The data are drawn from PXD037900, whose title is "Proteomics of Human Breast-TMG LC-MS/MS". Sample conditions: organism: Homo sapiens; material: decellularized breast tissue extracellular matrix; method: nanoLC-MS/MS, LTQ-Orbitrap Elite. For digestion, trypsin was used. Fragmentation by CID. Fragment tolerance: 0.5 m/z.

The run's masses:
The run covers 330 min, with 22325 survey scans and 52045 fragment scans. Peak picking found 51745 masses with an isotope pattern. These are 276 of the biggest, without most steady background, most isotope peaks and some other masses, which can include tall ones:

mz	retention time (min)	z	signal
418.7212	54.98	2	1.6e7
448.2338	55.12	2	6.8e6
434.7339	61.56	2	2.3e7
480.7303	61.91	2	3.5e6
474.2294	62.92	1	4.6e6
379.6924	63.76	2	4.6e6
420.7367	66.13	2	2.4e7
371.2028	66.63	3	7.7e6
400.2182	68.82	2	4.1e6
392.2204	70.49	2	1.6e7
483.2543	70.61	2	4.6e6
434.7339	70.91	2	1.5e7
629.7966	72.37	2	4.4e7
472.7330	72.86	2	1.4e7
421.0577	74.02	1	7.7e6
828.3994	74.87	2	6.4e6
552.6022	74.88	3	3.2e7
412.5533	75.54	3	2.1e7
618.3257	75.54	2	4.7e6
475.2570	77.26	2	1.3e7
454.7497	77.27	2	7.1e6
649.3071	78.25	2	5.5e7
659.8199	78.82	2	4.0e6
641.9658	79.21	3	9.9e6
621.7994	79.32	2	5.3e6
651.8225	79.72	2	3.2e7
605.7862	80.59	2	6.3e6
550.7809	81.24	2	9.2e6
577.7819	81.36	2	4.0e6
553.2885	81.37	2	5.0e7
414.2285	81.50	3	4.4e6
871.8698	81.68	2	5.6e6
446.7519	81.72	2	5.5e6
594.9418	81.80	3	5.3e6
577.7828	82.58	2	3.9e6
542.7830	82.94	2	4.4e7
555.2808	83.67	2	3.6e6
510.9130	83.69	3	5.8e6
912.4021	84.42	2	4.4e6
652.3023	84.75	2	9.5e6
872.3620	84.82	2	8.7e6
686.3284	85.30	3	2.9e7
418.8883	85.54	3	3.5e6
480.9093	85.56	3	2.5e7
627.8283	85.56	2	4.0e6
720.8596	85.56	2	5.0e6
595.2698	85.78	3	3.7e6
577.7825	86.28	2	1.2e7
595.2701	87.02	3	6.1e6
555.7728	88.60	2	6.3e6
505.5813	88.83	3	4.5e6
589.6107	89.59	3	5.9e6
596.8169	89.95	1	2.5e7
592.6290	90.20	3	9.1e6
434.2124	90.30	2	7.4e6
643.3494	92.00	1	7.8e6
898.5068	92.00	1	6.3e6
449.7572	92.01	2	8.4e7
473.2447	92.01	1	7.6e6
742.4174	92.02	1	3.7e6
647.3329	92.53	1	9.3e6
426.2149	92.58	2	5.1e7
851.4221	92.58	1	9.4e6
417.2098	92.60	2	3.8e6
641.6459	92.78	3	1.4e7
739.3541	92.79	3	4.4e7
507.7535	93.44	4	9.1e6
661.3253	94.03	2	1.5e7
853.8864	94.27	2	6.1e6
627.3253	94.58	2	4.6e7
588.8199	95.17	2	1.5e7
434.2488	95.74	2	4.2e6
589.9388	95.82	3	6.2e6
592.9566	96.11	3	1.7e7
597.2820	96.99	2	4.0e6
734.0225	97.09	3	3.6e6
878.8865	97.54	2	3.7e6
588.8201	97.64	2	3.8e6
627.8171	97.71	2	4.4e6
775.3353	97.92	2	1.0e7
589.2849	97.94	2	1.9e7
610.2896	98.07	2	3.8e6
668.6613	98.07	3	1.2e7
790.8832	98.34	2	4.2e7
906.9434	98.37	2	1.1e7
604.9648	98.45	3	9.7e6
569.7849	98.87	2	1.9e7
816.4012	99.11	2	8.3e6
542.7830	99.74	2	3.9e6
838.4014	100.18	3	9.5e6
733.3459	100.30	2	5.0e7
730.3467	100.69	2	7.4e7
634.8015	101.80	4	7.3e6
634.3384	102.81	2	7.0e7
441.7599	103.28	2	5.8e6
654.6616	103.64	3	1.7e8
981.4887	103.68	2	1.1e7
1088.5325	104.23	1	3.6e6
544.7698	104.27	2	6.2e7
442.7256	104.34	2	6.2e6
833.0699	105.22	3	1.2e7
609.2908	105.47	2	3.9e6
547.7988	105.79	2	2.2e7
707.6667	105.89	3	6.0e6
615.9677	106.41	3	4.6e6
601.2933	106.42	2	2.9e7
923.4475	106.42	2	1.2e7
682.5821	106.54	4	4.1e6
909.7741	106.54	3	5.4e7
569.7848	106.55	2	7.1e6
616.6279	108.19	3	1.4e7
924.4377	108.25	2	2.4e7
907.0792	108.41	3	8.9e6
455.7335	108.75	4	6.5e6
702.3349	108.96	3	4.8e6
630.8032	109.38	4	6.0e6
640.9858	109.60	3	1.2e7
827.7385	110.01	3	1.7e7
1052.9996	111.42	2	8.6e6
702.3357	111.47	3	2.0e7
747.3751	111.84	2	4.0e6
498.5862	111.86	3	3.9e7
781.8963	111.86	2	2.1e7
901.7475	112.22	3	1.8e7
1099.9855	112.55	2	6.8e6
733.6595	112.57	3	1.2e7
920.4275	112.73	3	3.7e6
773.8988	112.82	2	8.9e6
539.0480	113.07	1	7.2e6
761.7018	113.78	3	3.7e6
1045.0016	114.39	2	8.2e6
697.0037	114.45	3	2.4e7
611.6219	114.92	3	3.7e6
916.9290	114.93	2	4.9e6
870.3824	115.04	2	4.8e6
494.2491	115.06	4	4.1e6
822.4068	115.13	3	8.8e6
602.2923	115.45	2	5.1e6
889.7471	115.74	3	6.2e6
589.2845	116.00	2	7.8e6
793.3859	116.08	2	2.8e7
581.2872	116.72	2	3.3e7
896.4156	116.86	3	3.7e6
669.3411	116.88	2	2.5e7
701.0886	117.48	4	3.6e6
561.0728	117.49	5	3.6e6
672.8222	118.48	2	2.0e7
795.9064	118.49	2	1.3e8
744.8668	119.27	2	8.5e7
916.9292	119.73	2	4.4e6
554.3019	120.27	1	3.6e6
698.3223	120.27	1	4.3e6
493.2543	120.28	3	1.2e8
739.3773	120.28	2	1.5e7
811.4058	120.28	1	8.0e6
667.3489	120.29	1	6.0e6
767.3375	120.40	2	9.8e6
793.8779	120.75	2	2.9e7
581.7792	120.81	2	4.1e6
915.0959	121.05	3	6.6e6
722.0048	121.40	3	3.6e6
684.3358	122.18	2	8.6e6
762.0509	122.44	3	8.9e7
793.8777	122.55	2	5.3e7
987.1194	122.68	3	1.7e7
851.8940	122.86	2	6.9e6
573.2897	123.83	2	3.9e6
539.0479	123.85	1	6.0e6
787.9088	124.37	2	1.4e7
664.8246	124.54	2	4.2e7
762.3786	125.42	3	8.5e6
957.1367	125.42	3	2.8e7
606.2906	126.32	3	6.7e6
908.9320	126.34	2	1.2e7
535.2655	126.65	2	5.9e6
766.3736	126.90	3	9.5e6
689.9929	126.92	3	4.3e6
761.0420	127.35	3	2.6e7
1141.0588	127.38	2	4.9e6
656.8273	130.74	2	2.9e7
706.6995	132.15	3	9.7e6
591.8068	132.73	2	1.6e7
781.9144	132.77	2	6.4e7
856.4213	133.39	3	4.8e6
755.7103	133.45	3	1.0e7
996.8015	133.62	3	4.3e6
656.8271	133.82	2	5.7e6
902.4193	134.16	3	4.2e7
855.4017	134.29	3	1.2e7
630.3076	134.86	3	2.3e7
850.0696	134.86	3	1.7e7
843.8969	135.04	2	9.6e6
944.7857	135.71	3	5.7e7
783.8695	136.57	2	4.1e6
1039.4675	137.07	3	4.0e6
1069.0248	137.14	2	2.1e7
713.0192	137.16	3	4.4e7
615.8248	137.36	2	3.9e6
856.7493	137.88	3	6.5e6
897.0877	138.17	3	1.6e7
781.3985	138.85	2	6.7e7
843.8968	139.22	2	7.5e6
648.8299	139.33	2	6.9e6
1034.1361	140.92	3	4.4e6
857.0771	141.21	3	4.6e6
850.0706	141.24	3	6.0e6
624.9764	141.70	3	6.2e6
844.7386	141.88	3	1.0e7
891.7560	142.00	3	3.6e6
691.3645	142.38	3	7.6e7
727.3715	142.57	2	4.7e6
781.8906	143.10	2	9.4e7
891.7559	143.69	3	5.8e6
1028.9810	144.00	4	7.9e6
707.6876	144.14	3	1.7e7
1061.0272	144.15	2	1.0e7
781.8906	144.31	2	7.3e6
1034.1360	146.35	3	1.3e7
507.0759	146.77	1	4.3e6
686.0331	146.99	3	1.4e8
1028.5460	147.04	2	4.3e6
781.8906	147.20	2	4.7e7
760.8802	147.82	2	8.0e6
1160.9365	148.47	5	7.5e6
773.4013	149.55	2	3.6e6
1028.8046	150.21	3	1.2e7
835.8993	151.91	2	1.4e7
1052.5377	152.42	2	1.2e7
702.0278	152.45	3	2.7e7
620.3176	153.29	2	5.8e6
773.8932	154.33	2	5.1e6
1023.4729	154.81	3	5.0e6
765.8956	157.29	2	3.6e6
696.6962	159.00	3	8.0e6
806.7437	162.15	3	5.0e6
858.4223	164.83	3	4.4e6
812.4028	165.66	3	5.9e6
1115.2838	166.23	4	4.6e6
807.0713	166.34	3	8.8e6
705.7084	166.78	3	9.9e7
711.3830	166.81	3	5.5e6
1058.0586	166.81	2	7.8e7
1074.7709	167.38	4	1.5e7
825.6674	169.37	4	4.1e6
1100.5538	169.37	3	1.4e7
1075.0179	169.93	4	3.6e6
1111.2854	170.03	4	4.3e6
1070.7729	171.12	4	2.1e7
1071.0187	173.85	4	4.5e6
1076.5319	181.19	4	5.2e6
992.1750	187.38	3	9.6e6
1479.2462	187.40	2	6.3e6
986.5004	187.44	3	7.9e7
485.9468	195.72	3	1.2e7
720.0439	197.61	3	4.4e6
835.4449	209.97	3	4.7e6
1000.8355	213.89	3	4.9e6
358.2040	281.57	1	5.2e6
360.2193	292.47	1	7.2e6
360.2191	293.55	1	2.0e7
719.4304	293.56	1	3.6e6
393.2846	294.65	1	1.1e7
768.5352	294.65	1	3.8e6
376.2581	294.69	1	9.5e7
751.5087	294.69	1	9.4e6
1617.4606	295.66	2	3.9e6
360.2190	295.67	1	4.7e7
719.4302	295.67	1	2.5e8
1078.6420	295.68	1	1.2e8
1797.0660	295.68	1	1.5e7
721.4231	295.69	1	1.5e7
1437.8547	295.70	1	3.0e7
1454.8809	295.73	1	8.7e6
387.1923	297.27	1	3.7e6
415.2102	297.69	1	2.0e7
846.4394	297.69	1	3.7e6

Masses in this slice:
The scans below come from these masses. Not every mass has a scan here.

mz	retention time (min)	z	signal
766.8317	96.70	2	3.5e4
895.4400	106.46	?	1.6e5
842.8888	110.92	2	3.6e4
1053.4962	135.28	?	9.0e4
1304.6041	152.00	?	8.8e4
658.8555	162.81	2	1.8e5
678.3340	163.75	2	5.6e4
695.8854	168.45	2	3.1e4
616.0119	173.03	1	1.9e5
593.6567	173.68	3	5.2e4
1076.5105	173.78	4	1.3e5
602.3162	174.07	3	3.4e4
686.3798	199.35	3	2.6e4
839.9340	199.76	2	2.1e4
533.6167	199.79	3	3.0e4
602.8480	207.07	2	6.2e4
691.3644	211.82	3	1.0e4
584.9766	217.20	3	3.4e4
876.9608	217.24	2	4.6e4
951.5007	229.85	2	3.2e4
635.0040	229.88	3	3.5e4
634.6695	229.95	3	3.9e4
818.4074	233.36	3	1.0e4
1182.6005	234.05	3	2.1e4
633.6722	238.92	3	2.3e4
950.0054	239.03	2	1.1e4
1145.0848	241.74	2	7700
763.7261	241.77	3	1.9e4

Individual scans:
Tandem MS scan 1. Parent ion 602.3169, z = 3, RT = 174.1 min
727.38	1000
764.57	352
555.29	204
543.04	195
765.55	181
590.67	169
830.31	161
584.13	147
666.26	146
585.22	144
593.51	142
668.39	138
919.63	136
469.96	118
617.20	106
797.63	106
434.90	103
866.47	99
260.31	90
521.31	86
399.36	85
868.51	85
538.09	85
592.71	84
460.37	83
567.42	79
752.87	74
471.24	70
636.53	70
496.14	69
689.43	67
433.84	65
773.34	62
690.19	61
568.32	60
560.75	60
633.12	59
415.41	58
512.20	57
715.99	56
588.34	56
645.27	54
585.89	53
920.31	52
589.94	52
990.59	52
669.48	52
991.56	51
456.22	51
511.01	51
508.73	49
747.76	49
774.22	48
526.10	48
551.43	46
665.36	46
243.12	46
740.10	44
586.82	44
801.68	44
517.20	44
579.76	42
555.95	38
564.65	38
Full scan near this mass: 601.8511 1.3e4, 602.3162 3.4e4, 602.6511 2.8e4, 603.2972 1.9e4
Matched peaks:
- 260.31: y2
- 636.53: y5
- 866.47: y7
- 456.22: b4
- 555.29: b5
- 668.39: b6
- 797.63: b7
- 399.36: b7 2+
- 868.51: b8
- 434.90: b8 2+
- 715.99: b13 2+
- 830.31: b15 2+
- 460.37: y8-H2O 2+
- 764.57: b14-H2O 2+
- 669.48: b6 M+1
Candidate: RADLVIEAATENFDLK
How sure: confident, 99%
Next best: none

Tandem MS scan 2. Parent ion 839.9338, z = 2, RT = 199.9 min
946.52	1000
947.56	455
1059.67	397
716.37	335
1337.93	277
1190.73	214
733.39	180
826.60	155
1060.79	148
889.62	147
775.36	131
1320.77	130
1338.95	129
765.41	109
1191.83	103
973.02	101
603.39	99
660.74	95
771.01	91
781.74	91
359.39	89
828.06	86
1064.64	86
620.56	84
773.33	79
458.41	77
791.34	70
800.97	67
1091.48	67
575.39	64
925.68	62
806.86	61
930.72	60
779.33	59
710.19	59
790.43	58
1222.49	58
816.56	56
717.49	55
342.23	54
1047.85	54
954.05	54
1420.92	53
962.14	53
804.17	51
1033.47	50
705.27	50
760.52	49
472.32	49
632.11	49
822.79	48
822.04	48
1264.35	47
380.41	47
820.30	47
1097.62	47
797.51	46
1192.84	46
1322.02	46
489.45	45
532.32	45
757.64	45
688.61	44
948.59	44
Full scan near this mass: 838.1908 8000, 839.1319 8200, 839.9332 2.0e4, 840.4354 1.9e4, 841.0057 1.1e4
Matched peaks:
- 359.39: y3
- 458.41: y4
- 775.36: y7
- 889.62: y8
- 946.52: y9
- 1059.67: y10
- 1190.73: y11
- 1337.93: y12
- 342.23: b4
- 489.45: b5
- 620.56: b6
- 733.39: b7
- 790.43: b8
- 1320.77: b13
- 757.64: y7-H2O
- 472.32: b5-NH3
- 603.39: b6-NH3
- 716.37: b7-NH3
- 660.74: y6 or y12-H2O 2+
- 717.49: b7-NH3 M+1
- 947.56: y9 M+1
- 1060.79: y10 M+1
- 1191.83: y11 M+1
- 1338.95: y12 M+1
Candidate: AGNVFMIGNDAMVVLK
How sure: confident, 99%
Next best: none

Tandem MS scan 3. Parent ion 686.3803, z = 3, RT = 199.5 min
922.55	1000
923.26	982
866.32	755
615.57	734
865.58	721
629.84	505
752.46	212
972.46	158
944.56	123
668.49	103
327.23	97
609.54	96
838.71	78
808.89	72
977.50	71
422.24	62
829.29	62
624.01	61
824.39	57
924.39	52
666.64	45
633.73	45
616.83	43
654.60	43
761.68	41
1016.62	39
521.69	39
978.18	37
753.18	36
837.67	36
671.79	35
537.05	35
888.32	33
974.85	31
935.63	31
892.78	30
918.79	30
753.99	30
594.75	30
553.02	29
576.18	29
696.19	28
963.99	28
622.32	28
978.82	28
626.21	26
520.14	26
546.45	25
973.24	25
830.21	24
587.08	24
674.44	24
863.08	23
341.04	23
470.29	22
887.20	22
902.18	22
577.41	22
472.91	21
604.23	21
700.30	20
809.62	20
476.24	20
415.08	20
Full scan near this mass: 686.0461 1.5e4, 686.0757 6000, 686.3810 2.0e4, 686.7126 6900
Matched peaks:
- 700.30: y6
- 865.58: y15 2+
- 922.55: y16 2+
- 972.46: y17 2+
- 327.23: b3
- 668.49: b6
- 824.39: b8
- 609.54: y16-H2O 3+
Candidate: IVNPIMGVAFWKPEVEVK at M+1
How sure: confident, 99%
Next best: none

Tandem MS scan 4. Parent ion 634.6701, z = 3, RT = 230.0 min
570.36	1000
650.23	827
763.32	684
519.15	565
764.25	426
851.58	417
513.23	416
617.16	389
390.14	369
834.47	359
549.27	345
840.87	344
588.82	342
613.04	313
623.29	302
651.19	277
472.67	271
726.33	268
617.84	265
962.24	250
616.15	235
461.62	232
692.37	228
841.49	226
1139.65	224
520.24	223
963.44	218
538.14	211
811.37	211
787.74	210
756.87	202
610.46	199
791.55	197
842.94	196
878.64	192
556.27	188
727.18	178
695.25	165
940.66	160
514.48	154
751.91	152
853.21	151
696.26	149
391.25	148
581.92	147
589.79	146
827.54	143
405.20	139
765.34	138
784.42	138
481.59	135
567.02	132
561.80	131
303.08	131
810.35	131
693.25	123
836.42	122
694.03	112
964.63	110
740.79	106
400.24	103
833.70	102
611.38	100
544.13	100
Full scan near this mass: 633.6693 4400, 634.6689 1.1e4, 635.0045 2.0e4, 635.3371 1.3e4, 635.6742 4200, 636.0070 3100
Matched peaks:
- 303.08: y3
- 390.14: y4
- 519.15: y5
- 650.23: y6
- 763.32: y7
- 834.47: y8
- 481.59: y9 2+
- 538.14: y10 2+
- 588.82: y11 2+
- 695.25: y13 2+
- 751.91: y14 2+
- 851.58: y16 2+
- 400.24: b4
- 513.23: b5
- 726.33: b7
- 1139.65: b11
- 570.36: b11 2+
- 692.37: b13 2+
- 756.87: b14 2+
- 878.64: b17 2+
- 810.35: b8-NH3
- 617.84: b12-H2O 2+
- 840.87: b16-H2O 2+
- 520.24: y5 M+1
- 651.19: y6 M+1
- 764.25: y7 M+1
Candidate: AEQALNVTLQAIMESVGK
How sure: confident, 99%
Next best: none

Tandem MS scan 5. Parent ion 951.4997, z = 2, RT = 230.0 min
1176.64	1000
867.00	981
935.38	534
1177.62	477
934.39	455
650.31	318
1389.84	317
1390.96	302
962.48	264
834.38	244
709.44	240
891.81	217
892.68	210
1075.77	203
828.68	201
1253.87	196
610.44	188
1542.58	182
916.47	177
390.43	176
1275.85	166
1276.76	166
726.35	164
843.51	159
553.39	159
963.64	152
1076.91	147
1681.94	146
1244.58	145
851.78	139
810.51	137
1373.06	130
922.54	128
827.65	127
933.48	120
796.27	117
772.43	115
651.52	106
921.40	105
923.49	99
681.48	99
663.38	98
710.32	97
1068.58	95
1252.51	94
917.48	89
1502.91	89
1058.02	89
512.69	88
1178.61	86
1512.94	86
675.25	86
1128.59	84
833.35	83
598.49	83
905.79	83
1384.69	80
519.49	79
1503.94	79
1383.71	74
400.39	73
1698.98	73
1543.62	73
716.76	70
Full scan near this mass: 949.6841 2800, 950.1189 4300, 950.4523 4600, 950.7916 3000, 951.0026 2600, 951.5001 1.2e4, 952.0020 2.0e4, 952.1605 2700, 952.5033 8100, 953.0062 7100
The same neutral mass as scan 4, at another charge and at about the same time. Shared peaks include scan 4's b4, b7, y4, y5, y6, y8 and y16 2+.
Matched peaks:
- 390.43: y4
- 519.49: y5
- 650.31: y6
- 834.38: y8
- 962.48: y9
- 1075.77: y10
- 1176.64: y11
- 1275.85: y12
- 1389.84: y13
- 1502.91: y14
- 851.78: y16 2+
- 400.39: b4
- 726.35: b7
- 827.65: b8
- 1068.58: b10
- 1252.51: b12
- 1383.71: b13
- 1512.94: b14
- 1698.98: b16
- 610.44: b6-NH3
- 709.44: b7-NH3
- 810.51: b8-NH3
- 922.54: b9-H2O
- 1681.94: b16-NH3
- 710.32: b7-NH3 M+1
- 963.64: y9 M+1
- 1076.91: y10 M+1
- 1177.62: y11 M+1
- 1276.76: y12 M+1
- 1390.96: y13 M+1
- 1503.94: y14 M+1
Candidate: AEQALNVTLQAIMESVGK
How sure: confident, 99%
Next best: none

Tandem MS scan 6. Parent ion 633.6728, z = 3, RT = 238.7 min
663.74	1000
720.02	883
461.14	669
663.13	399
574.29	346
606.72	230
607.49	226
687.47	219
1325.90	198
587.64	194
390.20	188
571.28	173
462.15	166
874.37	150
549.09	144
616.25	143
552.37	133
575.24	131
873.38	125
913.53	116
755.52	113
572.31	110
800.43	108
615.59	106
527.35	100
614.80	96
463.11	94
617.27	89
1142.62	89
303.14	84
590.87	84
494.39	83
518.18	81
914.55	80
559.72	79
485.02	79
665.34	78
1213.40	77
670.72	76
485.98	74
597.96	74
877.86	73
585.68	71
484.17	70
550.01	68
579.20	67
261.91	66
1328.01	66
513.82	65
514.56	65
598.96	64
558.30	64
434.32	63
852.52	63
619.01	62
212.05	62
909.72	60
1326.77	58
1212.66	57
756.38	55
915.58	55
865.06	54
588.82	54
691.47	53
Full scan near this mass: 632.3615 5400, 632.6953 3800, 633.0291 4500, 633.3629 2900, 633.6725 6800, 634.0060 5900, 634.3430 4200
Matched peaks:
- 390.20: y3
- 461.14: y4
- 574.29: y5
- 687.47: y6
- 873.38: y8
- 865.06: y16 2+
- 527.35: b5
- 800.43: b8
- 913.53: b9
- 513.82: b10 2+
- 571.28: b11 2+
- 1212.66: b12
- 606.72: b12 2+
- 663.74: b13 2+
- 720.02: b14 2+
- 755.52: b15 2+
- 485.02: y9-H2O 2+
- 597.96: b12-H2O 2+
- 462.15: y4 M+1
- 575.24: y5 M+1
- 914.55: b9 M+1
Candidate: VADQISDAILDAILAQDK
How sure: confident, 99%
Next best: none

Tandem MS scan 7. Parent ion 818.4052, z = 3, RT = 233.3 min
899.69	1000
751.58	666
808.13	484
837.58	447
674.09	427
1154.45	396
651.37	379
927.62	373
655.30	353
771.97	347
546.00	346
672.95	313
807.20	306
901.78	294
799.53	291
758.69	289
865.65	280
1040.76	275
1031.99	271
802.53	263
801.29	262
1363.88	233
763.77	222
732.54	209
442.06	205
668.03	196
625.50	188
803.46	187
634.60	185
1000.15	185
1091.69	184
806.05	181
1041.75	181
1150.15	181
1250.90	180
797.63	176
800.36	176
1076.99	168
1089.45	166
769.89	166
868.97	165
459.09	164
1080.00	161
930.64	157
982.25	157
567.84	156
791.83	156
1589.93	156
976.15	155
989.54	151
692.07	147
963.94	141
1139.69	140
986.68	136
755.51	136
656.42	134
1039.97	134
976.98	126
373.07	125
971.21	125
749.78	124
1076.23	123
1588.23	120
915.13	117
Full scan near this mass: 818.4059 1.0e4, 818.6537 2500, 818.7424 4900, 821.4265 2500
Matched peaks:
- 651.37: y5
- 927.62: y7
- 546.00: y8 2+
- 899.69: y15 2+
- 963.94: y16 2+
- 1040.76: y18 2+
- 655.30: b6
- 865.65: b8
- 625.50: b12 2+
- 763.77: b14 2+
- 901.78: b16 2+
- 1039.97: b18 2+
- 1089.45: b19 2+
- 672.95: b13-H2O 2+
- 837.58: a8
- 656.42: b6 M+1
Candidate: MIQPGQPLPDATLYEFFEVEK at M+1
How sure: possible, 45%
Next best: none

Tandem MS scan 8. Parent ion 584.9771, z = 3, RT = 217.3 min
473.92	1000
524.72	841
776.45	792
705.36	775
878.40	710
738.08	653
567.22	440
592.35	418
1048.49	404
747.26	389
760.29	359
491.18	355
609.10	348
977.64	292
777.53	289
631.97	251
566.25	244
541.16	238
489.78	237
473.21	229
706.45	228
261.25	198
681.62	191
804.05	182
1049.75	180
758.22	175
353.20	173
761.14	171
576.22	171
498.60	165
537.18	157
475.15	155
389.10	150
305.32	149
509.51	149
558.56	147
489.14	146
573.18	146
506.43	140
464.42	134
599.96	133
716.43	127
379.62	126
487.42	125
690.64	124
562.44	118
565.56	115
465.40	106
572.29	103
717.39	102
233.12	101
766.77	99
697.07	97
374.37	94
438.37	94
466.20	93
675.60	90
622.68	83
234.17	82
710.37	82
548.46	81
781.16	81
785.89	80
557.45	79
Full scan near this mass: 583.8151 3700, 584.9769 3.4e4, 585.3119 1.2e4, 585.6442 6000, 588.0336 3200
Matched peaks:
- 234.17: y2
- 305.32: y3
- 491.18: y4
- 592.35: y5
- 705.36: y6
- 353.20: y6 2+
- 776.45: y7
- 438.37: y8 2+
- 609.10: y11 2+
- 690.64: y12 2+
- 747.26: y13 2+
- 261.25: b2
- 374.37: b3
- 878.40: b7
- 1048.49: b9
- 524.72: b9 2+
- 631.97: b11 2+
- 760.29: b13 2+
- 804.05: b14 2+
- 473.21: y4-H2O
- 572.29: b10-H2O 2+
- 233.12: a2
- 706.45: y6 M+1
- 777.53: y7 M+1
Candidate: IFLYPEDVALTWASK
How sure: confident, 99%
Next best: none

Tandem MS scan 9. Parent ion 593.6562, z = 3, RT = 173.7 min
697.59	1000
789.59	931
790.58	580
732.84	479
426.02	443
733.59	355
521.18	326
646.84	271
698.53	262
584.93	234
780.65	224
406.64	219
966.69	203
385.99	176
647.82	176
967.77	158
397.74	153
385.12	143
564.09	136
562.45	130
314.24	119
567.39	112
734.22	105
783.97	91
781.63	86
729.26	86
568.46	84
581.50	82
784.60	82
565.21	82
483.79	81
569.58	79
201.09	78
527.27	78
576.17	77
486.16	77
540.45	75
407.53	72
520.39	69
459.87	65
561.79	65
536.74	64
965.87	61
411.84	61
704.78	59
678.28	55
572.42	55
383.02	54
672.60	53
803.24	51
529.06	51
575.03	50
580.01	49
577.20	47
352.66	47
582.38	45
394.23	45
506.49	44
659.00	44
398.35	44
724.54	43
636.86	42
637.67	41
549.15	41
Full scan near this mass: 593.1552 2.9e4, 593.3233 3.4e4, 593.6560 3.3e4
Matched peaks:
- 506.49: y4
- 966.69: y8
- 483.79: y8 2+
- 561.79: y9 2+
- 646.84: y11 2+
- 697.59: y12 2+
- 732.84: y13 2+
- 789.59: y14 2+
- 201.09: b2
- 314.24: b3
- 385.12: b4
- 486.16: b5
- 406.64: b8 2+
- 536.74: b10 2+
- 572.42: b11 2+
- 636.86: b12 2+
- 672.60: b13 2+
- 729.26: b14 2+
- 780.65: y14-H2O 2+
- 567.39: b6-H2O
- 397.74: b8-H2O 2+
- 967.77: y8 M+1
Candidate: AELATVARPYAEALFR at M+1
How sure: confident, 99%
Next best: none

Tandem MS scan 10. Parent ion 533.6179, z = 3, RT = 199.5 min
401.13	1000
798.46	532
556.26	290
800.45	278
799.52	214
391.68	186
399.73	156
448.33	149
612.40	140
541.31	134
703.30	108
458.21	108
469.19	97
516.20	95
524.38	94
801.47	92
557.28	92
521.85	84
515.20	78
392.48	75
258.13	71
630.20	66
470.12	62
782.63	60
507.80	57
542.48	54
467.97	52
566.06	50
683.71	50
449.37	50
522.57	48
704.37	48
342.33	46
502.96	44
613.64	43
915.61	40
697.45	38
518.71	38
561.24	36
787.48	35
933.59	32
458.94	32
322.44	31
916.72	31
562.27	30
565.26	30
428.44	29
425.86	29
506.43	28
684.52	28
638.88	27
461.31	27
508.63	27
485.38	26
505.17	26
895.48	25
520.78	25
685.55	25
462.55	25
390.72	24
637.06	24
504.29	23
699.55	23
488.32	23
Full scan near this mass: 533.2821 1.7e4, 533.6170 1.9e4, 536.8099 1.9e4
Matched peaks:
- 469.19: y3
- 556.26: y4
- 703.30: y5
- 800.45: y6
- 401.13: y6 2+
- 458.21: y7 2+
- 541.31: b5
- 342.33: b7 2+
- 798.46: b8
- 399.73: b8 2+
- 895.48: b9
- 448.33: b9 2+
- 521.85: b10 2+
- 565.26: b11 2+
- 638.88: b12 2+
- 524.38: b5-NH3
- 612.40: b6 or y11-H2O 2+
- 542.48: b5 M+1
- 557.28: y4 M+1
- 704.37: y5 M+1
- 799.52: b8 M+1
- 801.47: y6 M+1
Candidate: KLDAIAADPFSFFR at M+1
How sure: confident, 99%
Next best: none

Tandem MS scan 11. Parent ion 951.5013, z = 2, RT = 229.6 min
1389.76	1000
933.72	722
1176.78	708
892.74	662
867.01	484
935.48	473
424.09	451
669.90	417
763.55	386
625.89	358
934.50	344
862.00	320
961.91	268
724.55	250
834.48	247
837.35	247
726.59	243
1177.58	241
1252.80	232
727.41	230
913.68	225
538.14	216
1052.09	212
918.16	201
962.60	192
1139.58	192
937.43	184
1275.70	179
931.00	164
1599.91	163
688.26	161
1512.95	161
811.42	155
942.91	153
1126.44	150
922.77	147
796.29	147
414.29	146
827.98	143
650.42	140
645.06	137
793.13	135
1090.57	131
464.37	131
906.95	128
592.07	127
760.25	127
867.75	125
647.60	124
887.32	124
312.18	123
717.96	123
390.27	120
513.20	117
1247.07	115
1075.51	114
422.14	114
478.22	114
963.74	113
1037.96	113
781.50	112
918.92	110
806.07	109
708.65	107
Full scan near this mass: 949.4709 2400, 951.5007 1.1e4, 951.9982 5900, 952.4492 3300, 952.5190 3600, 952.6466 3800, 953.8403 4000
The same neutral mass as scan 4, at another charge and at about the same time. The peaks in common include scan 4's b5, b7, b11, y4, y6, y7 and y8.
Matched peaks:
- 390.27: y4
- 650.42: y6
- 763.55: y7
- 834.48: y8
- 962.60: y9
- 1075.51: y10
- 1176.78: y11
- 1275.70: y12
- 1389.76: y13
- 513.20: b5
- 726.59: b7
- 1139.58: b11
- 1252.80: b12
- 1512.95: b14
- 1599.91: b15
- 312.18: b3-NH3
- 708.65: b7-H2O
- 942.91: precursor-H2O 2+
- 963.74: y9 M+1
- 1177.58: y11 M+1
Candidate: AEQALNVTLQAIMESVGK
How sure: confident, 99%
Next best: none

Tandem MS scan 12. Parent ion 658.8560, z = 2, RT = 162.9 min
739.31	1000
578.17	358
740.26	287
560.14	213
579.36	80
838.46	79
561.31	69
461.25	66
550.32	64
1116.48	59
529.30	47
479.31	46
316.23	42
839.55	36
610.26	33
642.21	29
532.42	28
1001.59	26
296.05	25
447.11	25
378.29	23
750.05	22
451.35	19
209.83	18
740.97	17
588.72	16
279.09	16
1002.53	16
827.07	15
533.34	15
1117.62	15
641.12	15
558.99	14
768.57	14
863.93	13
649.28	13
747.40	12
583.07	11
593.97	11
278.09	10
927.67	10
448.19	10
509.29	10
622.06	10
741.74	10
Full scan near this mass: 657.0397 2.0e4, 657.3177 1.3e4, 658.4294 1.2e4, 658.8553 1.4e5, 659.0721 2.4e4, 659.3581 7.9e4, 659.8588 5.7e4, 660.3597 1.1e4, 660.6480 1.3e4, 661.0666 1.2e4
Matched peaks:
- 529.30: y5
- 642.21: y6
- 739.31: y7
- 838.46: y8
- 1001.59: y9
- 1116.48: y10
- 316.23: b3
- 479.31: b4
- 578.17: b5
- 461.25: b4-H2O
- 560.14: b5-H2O
- 550.32: a5
- 561.31: b5-H2O M+1
- 579.36: b5 M+1
- 740.26: y7 M+1
- 839.55: y8 M+1
- 1002.53: y9 M+1
- 1117.62: y10 M+1
Candidate: SLDYVPLPDAVK
How sure: confident, 99%
Next best: none

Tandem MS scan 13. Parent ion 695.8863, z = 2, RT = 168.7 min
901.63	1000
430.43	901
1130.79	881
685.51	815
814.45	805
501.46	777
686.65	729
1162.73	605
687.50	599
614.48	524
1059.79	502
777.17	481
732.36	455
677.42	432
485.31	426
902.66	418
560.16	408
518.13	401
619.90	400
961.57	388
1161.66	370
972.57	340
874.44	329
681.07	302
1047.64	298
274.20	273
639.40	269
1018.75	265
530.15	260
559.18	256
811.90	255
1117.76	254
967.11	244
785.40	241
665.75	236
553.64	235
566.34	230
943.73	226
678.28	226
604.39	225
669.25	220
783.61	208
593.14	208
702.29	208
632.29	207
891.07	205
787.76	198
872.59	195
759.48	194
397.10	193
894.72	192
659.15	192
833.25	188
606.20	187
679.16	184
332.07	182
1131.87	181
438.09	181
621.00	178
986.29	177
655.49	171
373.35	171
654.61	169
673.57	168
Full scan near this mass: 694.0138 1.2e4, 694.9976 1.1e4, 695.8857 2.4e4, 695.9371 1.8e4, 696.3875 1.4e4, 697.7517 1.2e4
Matched peaks:
- 274.20: y2
- 373.35: y3
- 430.43: y4
- 501.46: y5
- 614.48: y6
- 685.51: y7
- 814.45: y8
- 901.63: y9
- 972.57: y10
- 1059.79: y11
- 1130.79: y12
- 639.40: y13 2+
- 332.07: b3
- 961.57: b10
- 1018.75: b11
- 1117.76: b12
- 759.48: b8-H2O
- 872.59: b9-H2O
- 902.66: y9 M+1
- 1131.87: y12 M+1
Candidate: IFASASEALAGVVR
How sure: confident, 99%
Next best: none

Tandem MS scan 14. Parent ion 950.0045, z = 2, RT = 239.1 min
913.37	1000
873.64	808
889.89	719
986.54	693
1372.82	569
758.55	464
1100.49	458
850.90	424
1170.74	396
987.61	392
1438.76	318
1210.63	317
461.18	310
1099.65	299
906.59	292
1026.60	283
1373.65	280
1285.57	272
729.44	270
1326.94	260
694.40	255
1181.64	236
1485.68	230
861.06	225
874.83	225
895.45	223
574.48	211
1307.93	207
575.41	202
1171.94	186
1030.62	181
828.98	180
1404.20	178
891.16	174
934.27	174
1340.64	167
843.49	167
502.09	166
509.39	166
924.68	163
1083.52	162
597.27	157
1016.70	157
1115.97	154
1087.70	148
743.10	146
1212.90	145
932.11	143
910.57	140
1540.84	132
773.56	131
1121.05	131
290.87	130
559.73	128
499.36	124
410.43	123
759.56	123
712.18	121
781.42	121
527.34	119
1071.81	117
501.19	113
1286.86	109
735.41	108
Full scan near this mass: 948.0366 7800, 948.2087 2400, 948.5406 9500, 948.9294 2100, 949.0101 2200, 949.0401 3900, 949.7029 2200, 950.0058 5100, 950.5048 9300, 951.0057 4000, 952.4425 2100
Same neutral mass as scan 6, at another charge and at about the same time. Recurring here: scan 6's b5, b9, y4, y5 and y8.
Matched peaks:
- 461.18: y4
- 574.48: y5
- 758.55: y7
- 873.64: y8
- 986.54: y9
- 1099.65: y10
- 1170.74: y11
- 1285.57: y12
- 1372.82: y13
- 1485.68: y14
- 527.34: b5
- 729.44: b7
- 913.37: b9
- 1026.60: b10
- 1438.76: b14
- 509.39: b5-H2O
- 597.27: b6-NH3
- 712.18: b7-NH3
- 895.45: b9-H2O
- 499.36: a5
- 759.56: y7 M+1
- 874.83: y8 M+1
- 987.61: y9 M+1
- 1171.94: y11 M+1
- 1373.65: y13 M+1
Candidate: VADQISDAILDAILAQDK
How sure: confident, 99%
Next best: none

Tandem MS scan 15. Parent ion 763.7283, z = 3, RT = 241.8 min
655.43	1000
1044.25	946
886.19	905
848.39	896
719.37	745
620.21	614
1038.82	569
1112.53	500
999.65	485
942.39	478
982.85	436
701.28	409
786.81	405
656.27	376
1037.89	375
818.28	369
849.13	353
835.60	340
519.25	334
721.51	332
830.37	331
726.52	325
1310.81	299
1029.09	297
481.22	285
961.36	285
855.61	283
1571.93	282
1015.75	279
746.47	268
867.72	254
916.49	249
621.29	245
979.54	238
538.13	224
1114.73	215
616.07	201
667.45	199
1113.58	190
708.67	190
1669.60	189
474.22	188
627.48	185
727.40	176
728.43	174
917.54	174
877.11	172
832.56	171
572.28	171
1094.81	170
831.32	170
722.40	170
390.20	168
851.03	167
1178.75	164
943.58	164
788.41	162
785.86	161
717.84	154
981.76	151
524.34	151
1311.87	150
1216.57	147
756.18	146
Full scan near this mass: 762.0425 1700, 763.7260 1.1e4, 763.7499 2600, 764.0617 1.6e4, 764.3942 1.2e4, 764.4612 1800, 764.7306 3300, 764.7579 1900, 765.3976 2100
Matched peaks:
- 390.20: y4
- 519.25: y5
- 620.21: y6
- 719.37: y7
- 848.39: y8
- 961.36: y9
- 481.22: y9 2+
- 717.84: y14 2+
- 818.28: y16 2+
- 867.72: y17 2+
- 981.76: y19 2+
- 1037.89: y20 2+
- 1094.81: y21 2+
- 655.43: b6
- 726.52: b7
- 855.61: b8
- 942.39: b9
- 999.65: b10
- 1112.53: b11
- 721.51: b14 2+
- 785.86: b15 2+
- 835.60: b16 2+
- 886.19: b17 2+
- 1029.09: y20-H2O 2+
- 877.11: b17-H2O 2+
- 627.48: a6
- 621.29: y6 M+1
- 656.27: b6 M+1
- 727.40: b7 M+1
- 943.58: b9 M+1
- 1113.58: b11 M+1
Candidate: TLIDLVAESGISELEVTEGEGK
How sure: confident, 99%
Next best: none

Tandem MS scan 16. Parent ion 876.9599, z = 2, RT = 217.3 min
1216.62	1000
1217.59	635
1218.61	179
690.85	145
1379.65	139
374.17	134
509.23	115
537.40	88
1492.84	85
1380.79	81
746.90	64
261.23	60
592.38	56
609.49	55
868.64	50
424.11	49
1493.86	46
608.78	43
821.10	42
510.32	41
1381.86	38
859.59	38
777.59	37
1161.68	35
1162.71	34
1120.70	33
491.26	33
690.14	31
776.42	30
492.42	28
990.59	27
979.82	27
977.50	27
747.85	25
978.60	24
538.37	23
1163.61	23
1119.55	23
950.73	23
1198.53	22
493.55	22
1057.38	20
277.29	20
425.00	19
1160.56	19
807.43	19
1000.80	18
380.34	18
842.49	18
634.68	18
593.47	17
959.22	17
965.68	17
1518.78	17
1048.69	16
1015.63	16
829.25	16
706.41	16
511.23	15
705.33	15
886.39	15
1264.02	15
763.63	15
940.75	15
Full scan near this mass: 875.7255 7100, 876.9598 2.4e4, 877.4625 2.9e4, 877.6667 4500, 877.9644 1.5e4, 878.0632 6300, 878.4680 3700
The same neutral mass as scan 8, in a different charge state and at about the same time. The peaks in common include scan 8's b2, b3, y4, y5, y7, y11 2+ and y13 2+.
Matched peaks:
- 491.26: y4
- 592.38: y5
- 776.42: y7
- 990.59: y9
- 1119.55: y10
- 1216.62: y11
- 608.78: y11 2+
- 1379.65: y12
- 1492.84: y13
- 746.90: y13 2+
- 261.23: b2
- 374.17: b3
- 537.40: b4
- 977.50: b8
- 1161.68: b10
- 509.23: a4
- 538.37: b4 M+1
- 593.47: y5 M+1
- 1217.59: y11 M+1
- 1380.79: y12 M+1
- 1493.86: y13 M+1
Candidate: IFLYPEDVALTWASK
How sure: confident, 99%
Next best: none

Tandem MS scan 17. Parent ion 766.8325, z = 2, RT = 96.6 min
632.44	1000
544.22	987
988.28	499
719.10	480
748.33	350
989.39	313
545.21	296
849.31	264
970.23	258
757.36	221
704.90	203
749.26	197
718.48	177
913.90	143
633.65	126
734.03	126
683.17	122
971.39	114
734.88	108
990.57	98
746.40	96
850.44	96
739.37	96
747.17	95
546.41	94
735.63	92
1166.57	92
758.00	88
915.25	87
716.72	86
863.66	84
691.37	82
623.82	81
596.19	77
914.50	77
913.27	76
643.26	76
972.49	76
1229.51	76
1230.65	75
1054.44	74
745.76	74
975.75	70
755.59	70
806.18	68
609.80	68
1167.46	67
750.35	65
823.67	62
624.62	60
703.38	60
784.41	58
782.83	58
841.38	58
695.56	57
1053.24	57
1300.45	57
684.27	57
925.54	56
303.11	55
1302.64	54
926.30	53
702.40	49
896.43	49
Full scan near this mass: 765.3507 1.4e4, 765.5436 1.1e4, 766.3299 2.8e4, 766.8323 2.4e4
Matched peaks: no ion series assigned
Candidate: not identified

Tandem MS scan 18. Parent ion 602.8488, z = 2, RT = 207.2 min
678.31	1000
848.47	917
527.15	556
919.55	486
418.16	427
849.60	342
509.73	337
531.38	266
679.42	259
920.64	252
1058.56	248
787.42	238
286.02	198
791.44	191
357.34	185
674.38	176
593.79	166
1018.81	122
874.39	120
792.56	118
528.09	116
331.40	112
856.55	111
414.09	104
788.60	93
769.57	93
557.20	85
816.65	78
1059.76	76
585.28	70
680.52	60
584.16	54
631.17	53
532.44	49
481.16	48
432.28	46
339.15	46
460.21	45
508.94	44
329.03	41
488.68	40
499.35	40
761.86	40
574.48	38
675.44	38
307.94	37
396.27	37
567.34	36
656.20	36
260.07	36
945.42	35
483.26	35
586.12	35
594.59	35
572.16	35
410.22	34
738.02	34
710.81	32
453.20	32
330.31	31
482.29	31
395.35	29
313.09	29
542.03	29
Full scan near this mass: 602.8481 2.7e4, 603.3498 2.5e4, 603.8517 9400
Matched peaks:
- 260.07: y2
- 418.16: y4
- 531.38: y5
- 678.31: y6
- 791.44: y7
- 848.47: y8
- 919.55: y9
- 1018.81: y10
- 509.73: y10 2+
- 567.34: y11 2+
- 286.02: b3
- 357.34: b4
- 414.09: b5
- 527.15: b6
- 674.38: b7
- 787.42: b8
- 874.39: b9
- 945.42: b10
- 1058.56: b11
- 313.09: y3-H2O
- 339.15: b4-H2O
- 656.20: b7-H2O
- 769.57: b8-H2O
- 856.55: b9-H2O
- 593.79: precursor-H2O 2+
- 528.09: b6 M+1
- 532.44: y5 M+1
- 675.44: b7 M+1
- 679.42: y6 M+1
- 788.60: b8 M+1
- 792.56: y7 M+1
- 849.60: y8 M+1
- 920.64: y9 M+1
- 1059.76: b11 M+1
Candidate: ADVAGIFLSALK
How sure: confident, 99%
Next best: none

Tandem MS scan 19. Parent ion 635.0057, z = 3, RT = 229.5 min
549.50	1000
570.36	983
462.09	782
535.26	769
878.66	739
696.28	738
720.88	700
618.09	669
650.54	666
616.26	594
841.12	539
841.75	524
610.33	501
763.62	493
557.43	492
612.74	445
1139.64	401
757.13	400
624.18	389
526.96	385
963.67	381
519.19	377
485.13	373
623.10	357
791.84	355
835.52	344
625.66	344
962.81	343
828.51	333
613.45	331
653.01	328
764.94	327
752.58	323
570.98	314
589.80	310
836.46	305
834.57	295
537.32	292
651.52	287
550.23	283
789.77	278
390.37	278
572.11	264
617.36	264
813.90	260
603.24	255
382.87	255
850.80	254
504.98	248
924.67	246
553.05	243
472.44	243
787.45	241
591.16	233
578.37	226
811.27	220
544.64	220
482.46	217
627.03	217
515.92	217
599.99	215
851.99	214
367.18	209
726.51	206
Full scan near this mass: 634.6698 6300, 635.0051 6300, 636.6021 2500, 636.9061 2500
Matched peaks:
- 390.37: y4
- 519.19: y5
- 650.54: y6
- 763.62: y7
- 834.57: y8
- 787.45: y15 2+
- 726.51: b7
- 535.26: b10 2+
- 1139.64: b11
- 570.36: b11 2+
- 627.03: b12 2+
- 757.13: b14 2+
- 878.66: b17 2+
- 651.52: y6 M+1
Candidate: AEQALNVTLQAIMESVGK at M+1
How sure: probable, 85%
Next best: none

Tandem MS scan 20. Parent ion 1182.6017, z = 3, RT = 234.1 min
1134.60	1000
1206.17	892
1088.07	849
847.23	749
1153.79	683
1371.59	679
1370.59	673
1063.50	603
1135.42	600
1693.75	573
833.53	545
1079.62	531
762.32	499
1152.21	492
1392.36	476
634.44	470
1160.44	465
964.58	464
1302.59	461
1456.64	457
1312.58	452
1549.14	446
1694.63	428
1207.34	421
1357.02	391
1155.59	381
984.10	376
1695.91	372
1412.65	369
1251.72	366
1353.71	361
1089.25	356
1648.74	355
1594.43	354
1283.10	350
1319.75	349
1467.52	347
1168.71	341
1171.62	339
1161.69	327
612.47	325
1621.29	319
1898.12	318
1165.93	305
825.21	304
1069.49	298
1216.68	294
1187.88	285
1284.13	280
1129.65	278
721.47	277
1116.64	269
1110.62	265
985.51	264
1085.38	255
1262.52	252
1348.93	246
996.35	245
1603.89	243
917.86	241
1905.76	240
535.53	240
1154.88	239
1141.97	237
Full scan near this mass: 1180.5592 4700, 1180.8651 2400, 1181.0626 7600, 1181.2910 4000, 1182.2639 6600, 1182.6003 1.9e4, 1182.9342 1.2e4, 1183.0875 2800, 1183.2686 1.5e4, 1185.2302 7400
Matched peaks:
- 634.44: y6
- 762.32: y8
- 833.53: y9
- 964.58: y10
- 1134.60: y12
- 1319.75: y14
- 1088.07: y22 2+
- 1152.21: y23 2+
- 1251.72: y25 2+
- 1302.59: y26 2+
- 612.47: b7
- 1370.59: b14
- 1693.75: b17
- 1898.12: b19
- 1063.50: b21 2+
- 1206.17: b24 2+
- 1357.02: b27 2+
- 1392.36: b28 2+
- 1456.64: b30 2+
- 1621.29: b33 2+
- 1116.64: y12-H2O
- 917.86: y19-H2O 2+ or y19-NH3 2+
- 1467.52: y29 2+ or b15
- 1135.42: y12 M+1
- 1371.59: b14 M+1
- 1694.63: b17 M+1
Candidate: IGVN[Deamidated]GAVDTNTAQQPIIGFNLTNAGLMAGASIEGTK at M+1
How sure: likely, 65%
Next best: IGVN[Deamidated]GAVDTNTAQ[Deamidated]QPIIGFNLTNAGLMAGASIEGTK - unlikely, 10%; IGVN[Deamidated]GAVDTNTAQQ[Deamidated]PIIGFNLTNAGLMAGASIEGTK - unlikely, 5%

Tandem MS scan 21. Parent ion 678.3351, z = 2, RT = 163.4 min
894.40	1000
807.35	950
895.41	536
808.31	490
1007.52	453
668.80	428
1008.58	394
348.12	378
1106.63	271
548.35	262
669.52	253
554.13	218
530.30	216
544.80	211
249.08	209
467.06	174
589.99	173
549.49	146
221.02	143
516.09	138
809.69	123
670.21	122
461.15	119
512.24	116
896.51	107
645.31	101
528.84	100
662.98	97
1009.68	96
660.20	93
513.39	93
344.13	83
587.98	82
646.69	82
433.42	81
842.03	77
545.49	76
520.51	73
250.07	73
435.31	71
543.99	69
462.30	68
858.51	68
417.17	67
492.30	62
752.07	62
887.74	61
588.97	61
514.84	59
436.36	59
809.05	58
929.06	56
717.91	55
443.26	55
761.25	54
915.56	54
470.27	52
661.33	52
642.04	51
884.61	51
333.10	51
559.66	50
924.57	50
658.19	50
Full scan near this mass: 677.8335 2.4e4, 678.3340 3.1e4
Matched peaks:
- 333.10: y3
- 807.35: y7
- 894.40: y8
- 1007.52: y9
- 1106.63: y10
- 554.13: y10 2+
- 249.08: b2
- 348.12: b3
- 461.15: b4
- 548.35: b5
- 645.31: b6
- 443.26: b4-H2O
- 530.30: b5-H2O
- 221.02: a2
- 433.42: a4
- 668.80: precursor-H2O 2+
- 808.31: y7 M+1
- 895.41: y8 M+1
Candidate: TFVLSPDFDASR at M+1
How sure: confident, 99%
Next best: none

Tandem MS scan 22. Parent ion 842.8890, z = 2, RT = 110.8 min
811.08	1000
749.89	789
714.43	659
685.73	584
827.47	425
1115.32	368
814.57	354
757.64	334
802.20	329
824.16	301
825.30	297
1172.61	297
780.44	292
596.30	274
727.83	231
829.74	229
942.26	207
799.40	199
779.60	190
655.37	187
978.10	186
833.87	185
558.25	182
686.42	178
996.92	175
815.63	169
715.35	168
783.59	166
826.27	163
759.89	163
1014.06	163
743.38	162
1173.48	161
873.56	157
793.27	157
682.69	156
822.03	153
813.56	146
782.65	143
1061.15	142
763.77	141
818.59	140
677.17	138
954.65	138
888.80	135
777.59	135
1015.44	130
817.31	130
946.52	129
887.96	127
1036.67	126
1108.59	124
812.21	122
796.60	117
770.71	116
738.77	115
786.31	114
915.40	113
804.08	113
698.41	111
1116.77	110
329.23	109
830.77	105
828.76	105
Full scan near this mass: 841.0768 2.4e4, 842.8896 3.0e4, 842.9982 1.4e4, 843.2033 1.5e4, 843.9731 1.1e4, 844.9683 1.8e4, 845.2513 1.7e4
Matched peaks:
- 329.23: y3
- 596.30: y6
- 743.38: y7
- 1115.32: y11
- 558.25: y11 2+
- 1172.61: y12
- 685.73: y14 2+
- 714.43: y15 2+
- 749.89: y16 2+
- 942.26: b11
- 814.57: y8 or y17 2+
- 833.87: precursor-H2O 2+
- 1173.48: y12 M+1
Candidate: GEAGPTGPM[Oxidation]GAM[Oxidation]GPLGPR
How sure: possible, 50%
Next best: GEAGPTGP[Oxidation]MGAM[Oxidation]GPLGPR - unlikely, 20%

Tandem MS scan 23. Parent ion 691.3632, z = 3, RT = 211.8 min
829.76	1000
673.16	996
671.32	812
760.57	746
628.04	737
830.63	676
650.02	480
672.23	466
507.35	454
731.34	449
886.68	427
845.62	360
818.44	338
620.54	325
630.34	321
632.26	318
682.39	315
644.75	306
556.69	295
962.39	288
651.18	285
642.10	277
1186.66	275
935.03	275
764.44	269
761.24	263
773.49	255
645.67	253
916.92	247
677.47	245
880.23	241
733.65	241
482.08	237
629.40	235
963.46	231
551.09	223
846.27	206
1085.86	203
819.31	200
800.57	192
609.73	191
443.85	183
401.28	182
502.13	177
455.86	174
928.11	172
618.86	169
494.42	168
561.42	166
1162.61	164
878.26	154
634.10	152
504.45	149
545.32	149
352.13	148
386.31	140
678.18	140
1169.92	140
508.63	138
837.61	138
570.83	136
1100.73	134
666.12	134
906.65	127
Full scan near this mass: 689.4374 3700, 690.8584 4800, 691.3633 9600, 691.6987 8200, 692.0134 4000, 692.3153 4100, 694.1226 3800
Matched peaks:
- 545.32: y6
- 886.68: y9
- 443.85: y9 2+
- 494.42: y10 2+
- 1100.73: y11
- 551.09: y11 2+
- 628.04: y13 2+
- 671.32: y14 2+
- 829.76: y17 2+
- 561.42: b6
- 632.26: b7
- 731.34: b8
- 818.44: b9
- 1186.66: b13
- 764.44: b16 2+
- 819.31: b9 M+1
Candidate: DAGAVFAVSPGITPMLAAAQGK
How sure: probable, 90%
Next best: none

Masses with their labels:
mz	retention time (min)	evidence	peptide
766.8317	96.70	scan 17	unknown
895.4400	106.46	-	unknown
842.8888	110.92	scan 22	GEAGPTGPM[Oxidation]GAM[Oxidation]GPLGPR (uncertain)
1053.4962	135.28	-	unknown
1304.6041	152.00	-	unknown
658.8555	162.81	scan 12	SLDYVPLPDAVK
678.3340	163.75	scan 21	TFVLSPDFDASR at M+1
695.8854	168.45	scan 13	IFASASEALAGVVR
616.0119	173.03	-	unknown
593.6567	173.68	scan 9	AELATVARPYAEALFR at M+1
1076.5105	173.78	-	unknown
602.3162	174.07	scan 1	RADLVIEAATENFDLK
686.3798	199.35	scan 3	IVNPIMGVAFWKPEVEVK at M+1
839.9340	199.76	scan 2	AGNVFMIGNDAMVVLK
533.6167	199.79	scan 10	KLDAIAADPFSFFR at M+1
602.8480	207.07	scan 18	ADVAGIFLSALK
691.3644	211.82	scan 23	DAGAVFAVSPGITPMLAAAQGK
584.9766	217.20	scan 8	IFLYPEDVALTWASK
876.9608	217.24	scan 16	IFLYPEDVALTWASK
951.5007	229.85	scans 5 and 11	AEQALNVTLQAIMESVGK
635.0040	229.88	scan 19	AEQALNVTLQAIMESVGK at M+1
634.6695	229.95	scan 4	AEQALNVTLQAIMESVGK
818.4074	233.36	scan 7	MIQPGQPLPDATLYEFFEVEK at M+1 (only a guess)
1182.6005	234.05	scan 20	IGVN[Deamidated]GAVDTNTAQQPIIGFNLTNAGLMAGASIEGTK at M+1 (modification uncertain)
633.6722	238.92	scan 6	VADQISDAILDAILAQDK
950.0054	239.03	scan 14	VADQISDAILDAILAQDK
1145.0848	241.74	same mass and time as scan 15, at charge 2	TLIDLVAESGISELEVTEGEGK
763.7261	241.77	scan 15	TLIDLVAESGISELEVTEGEGK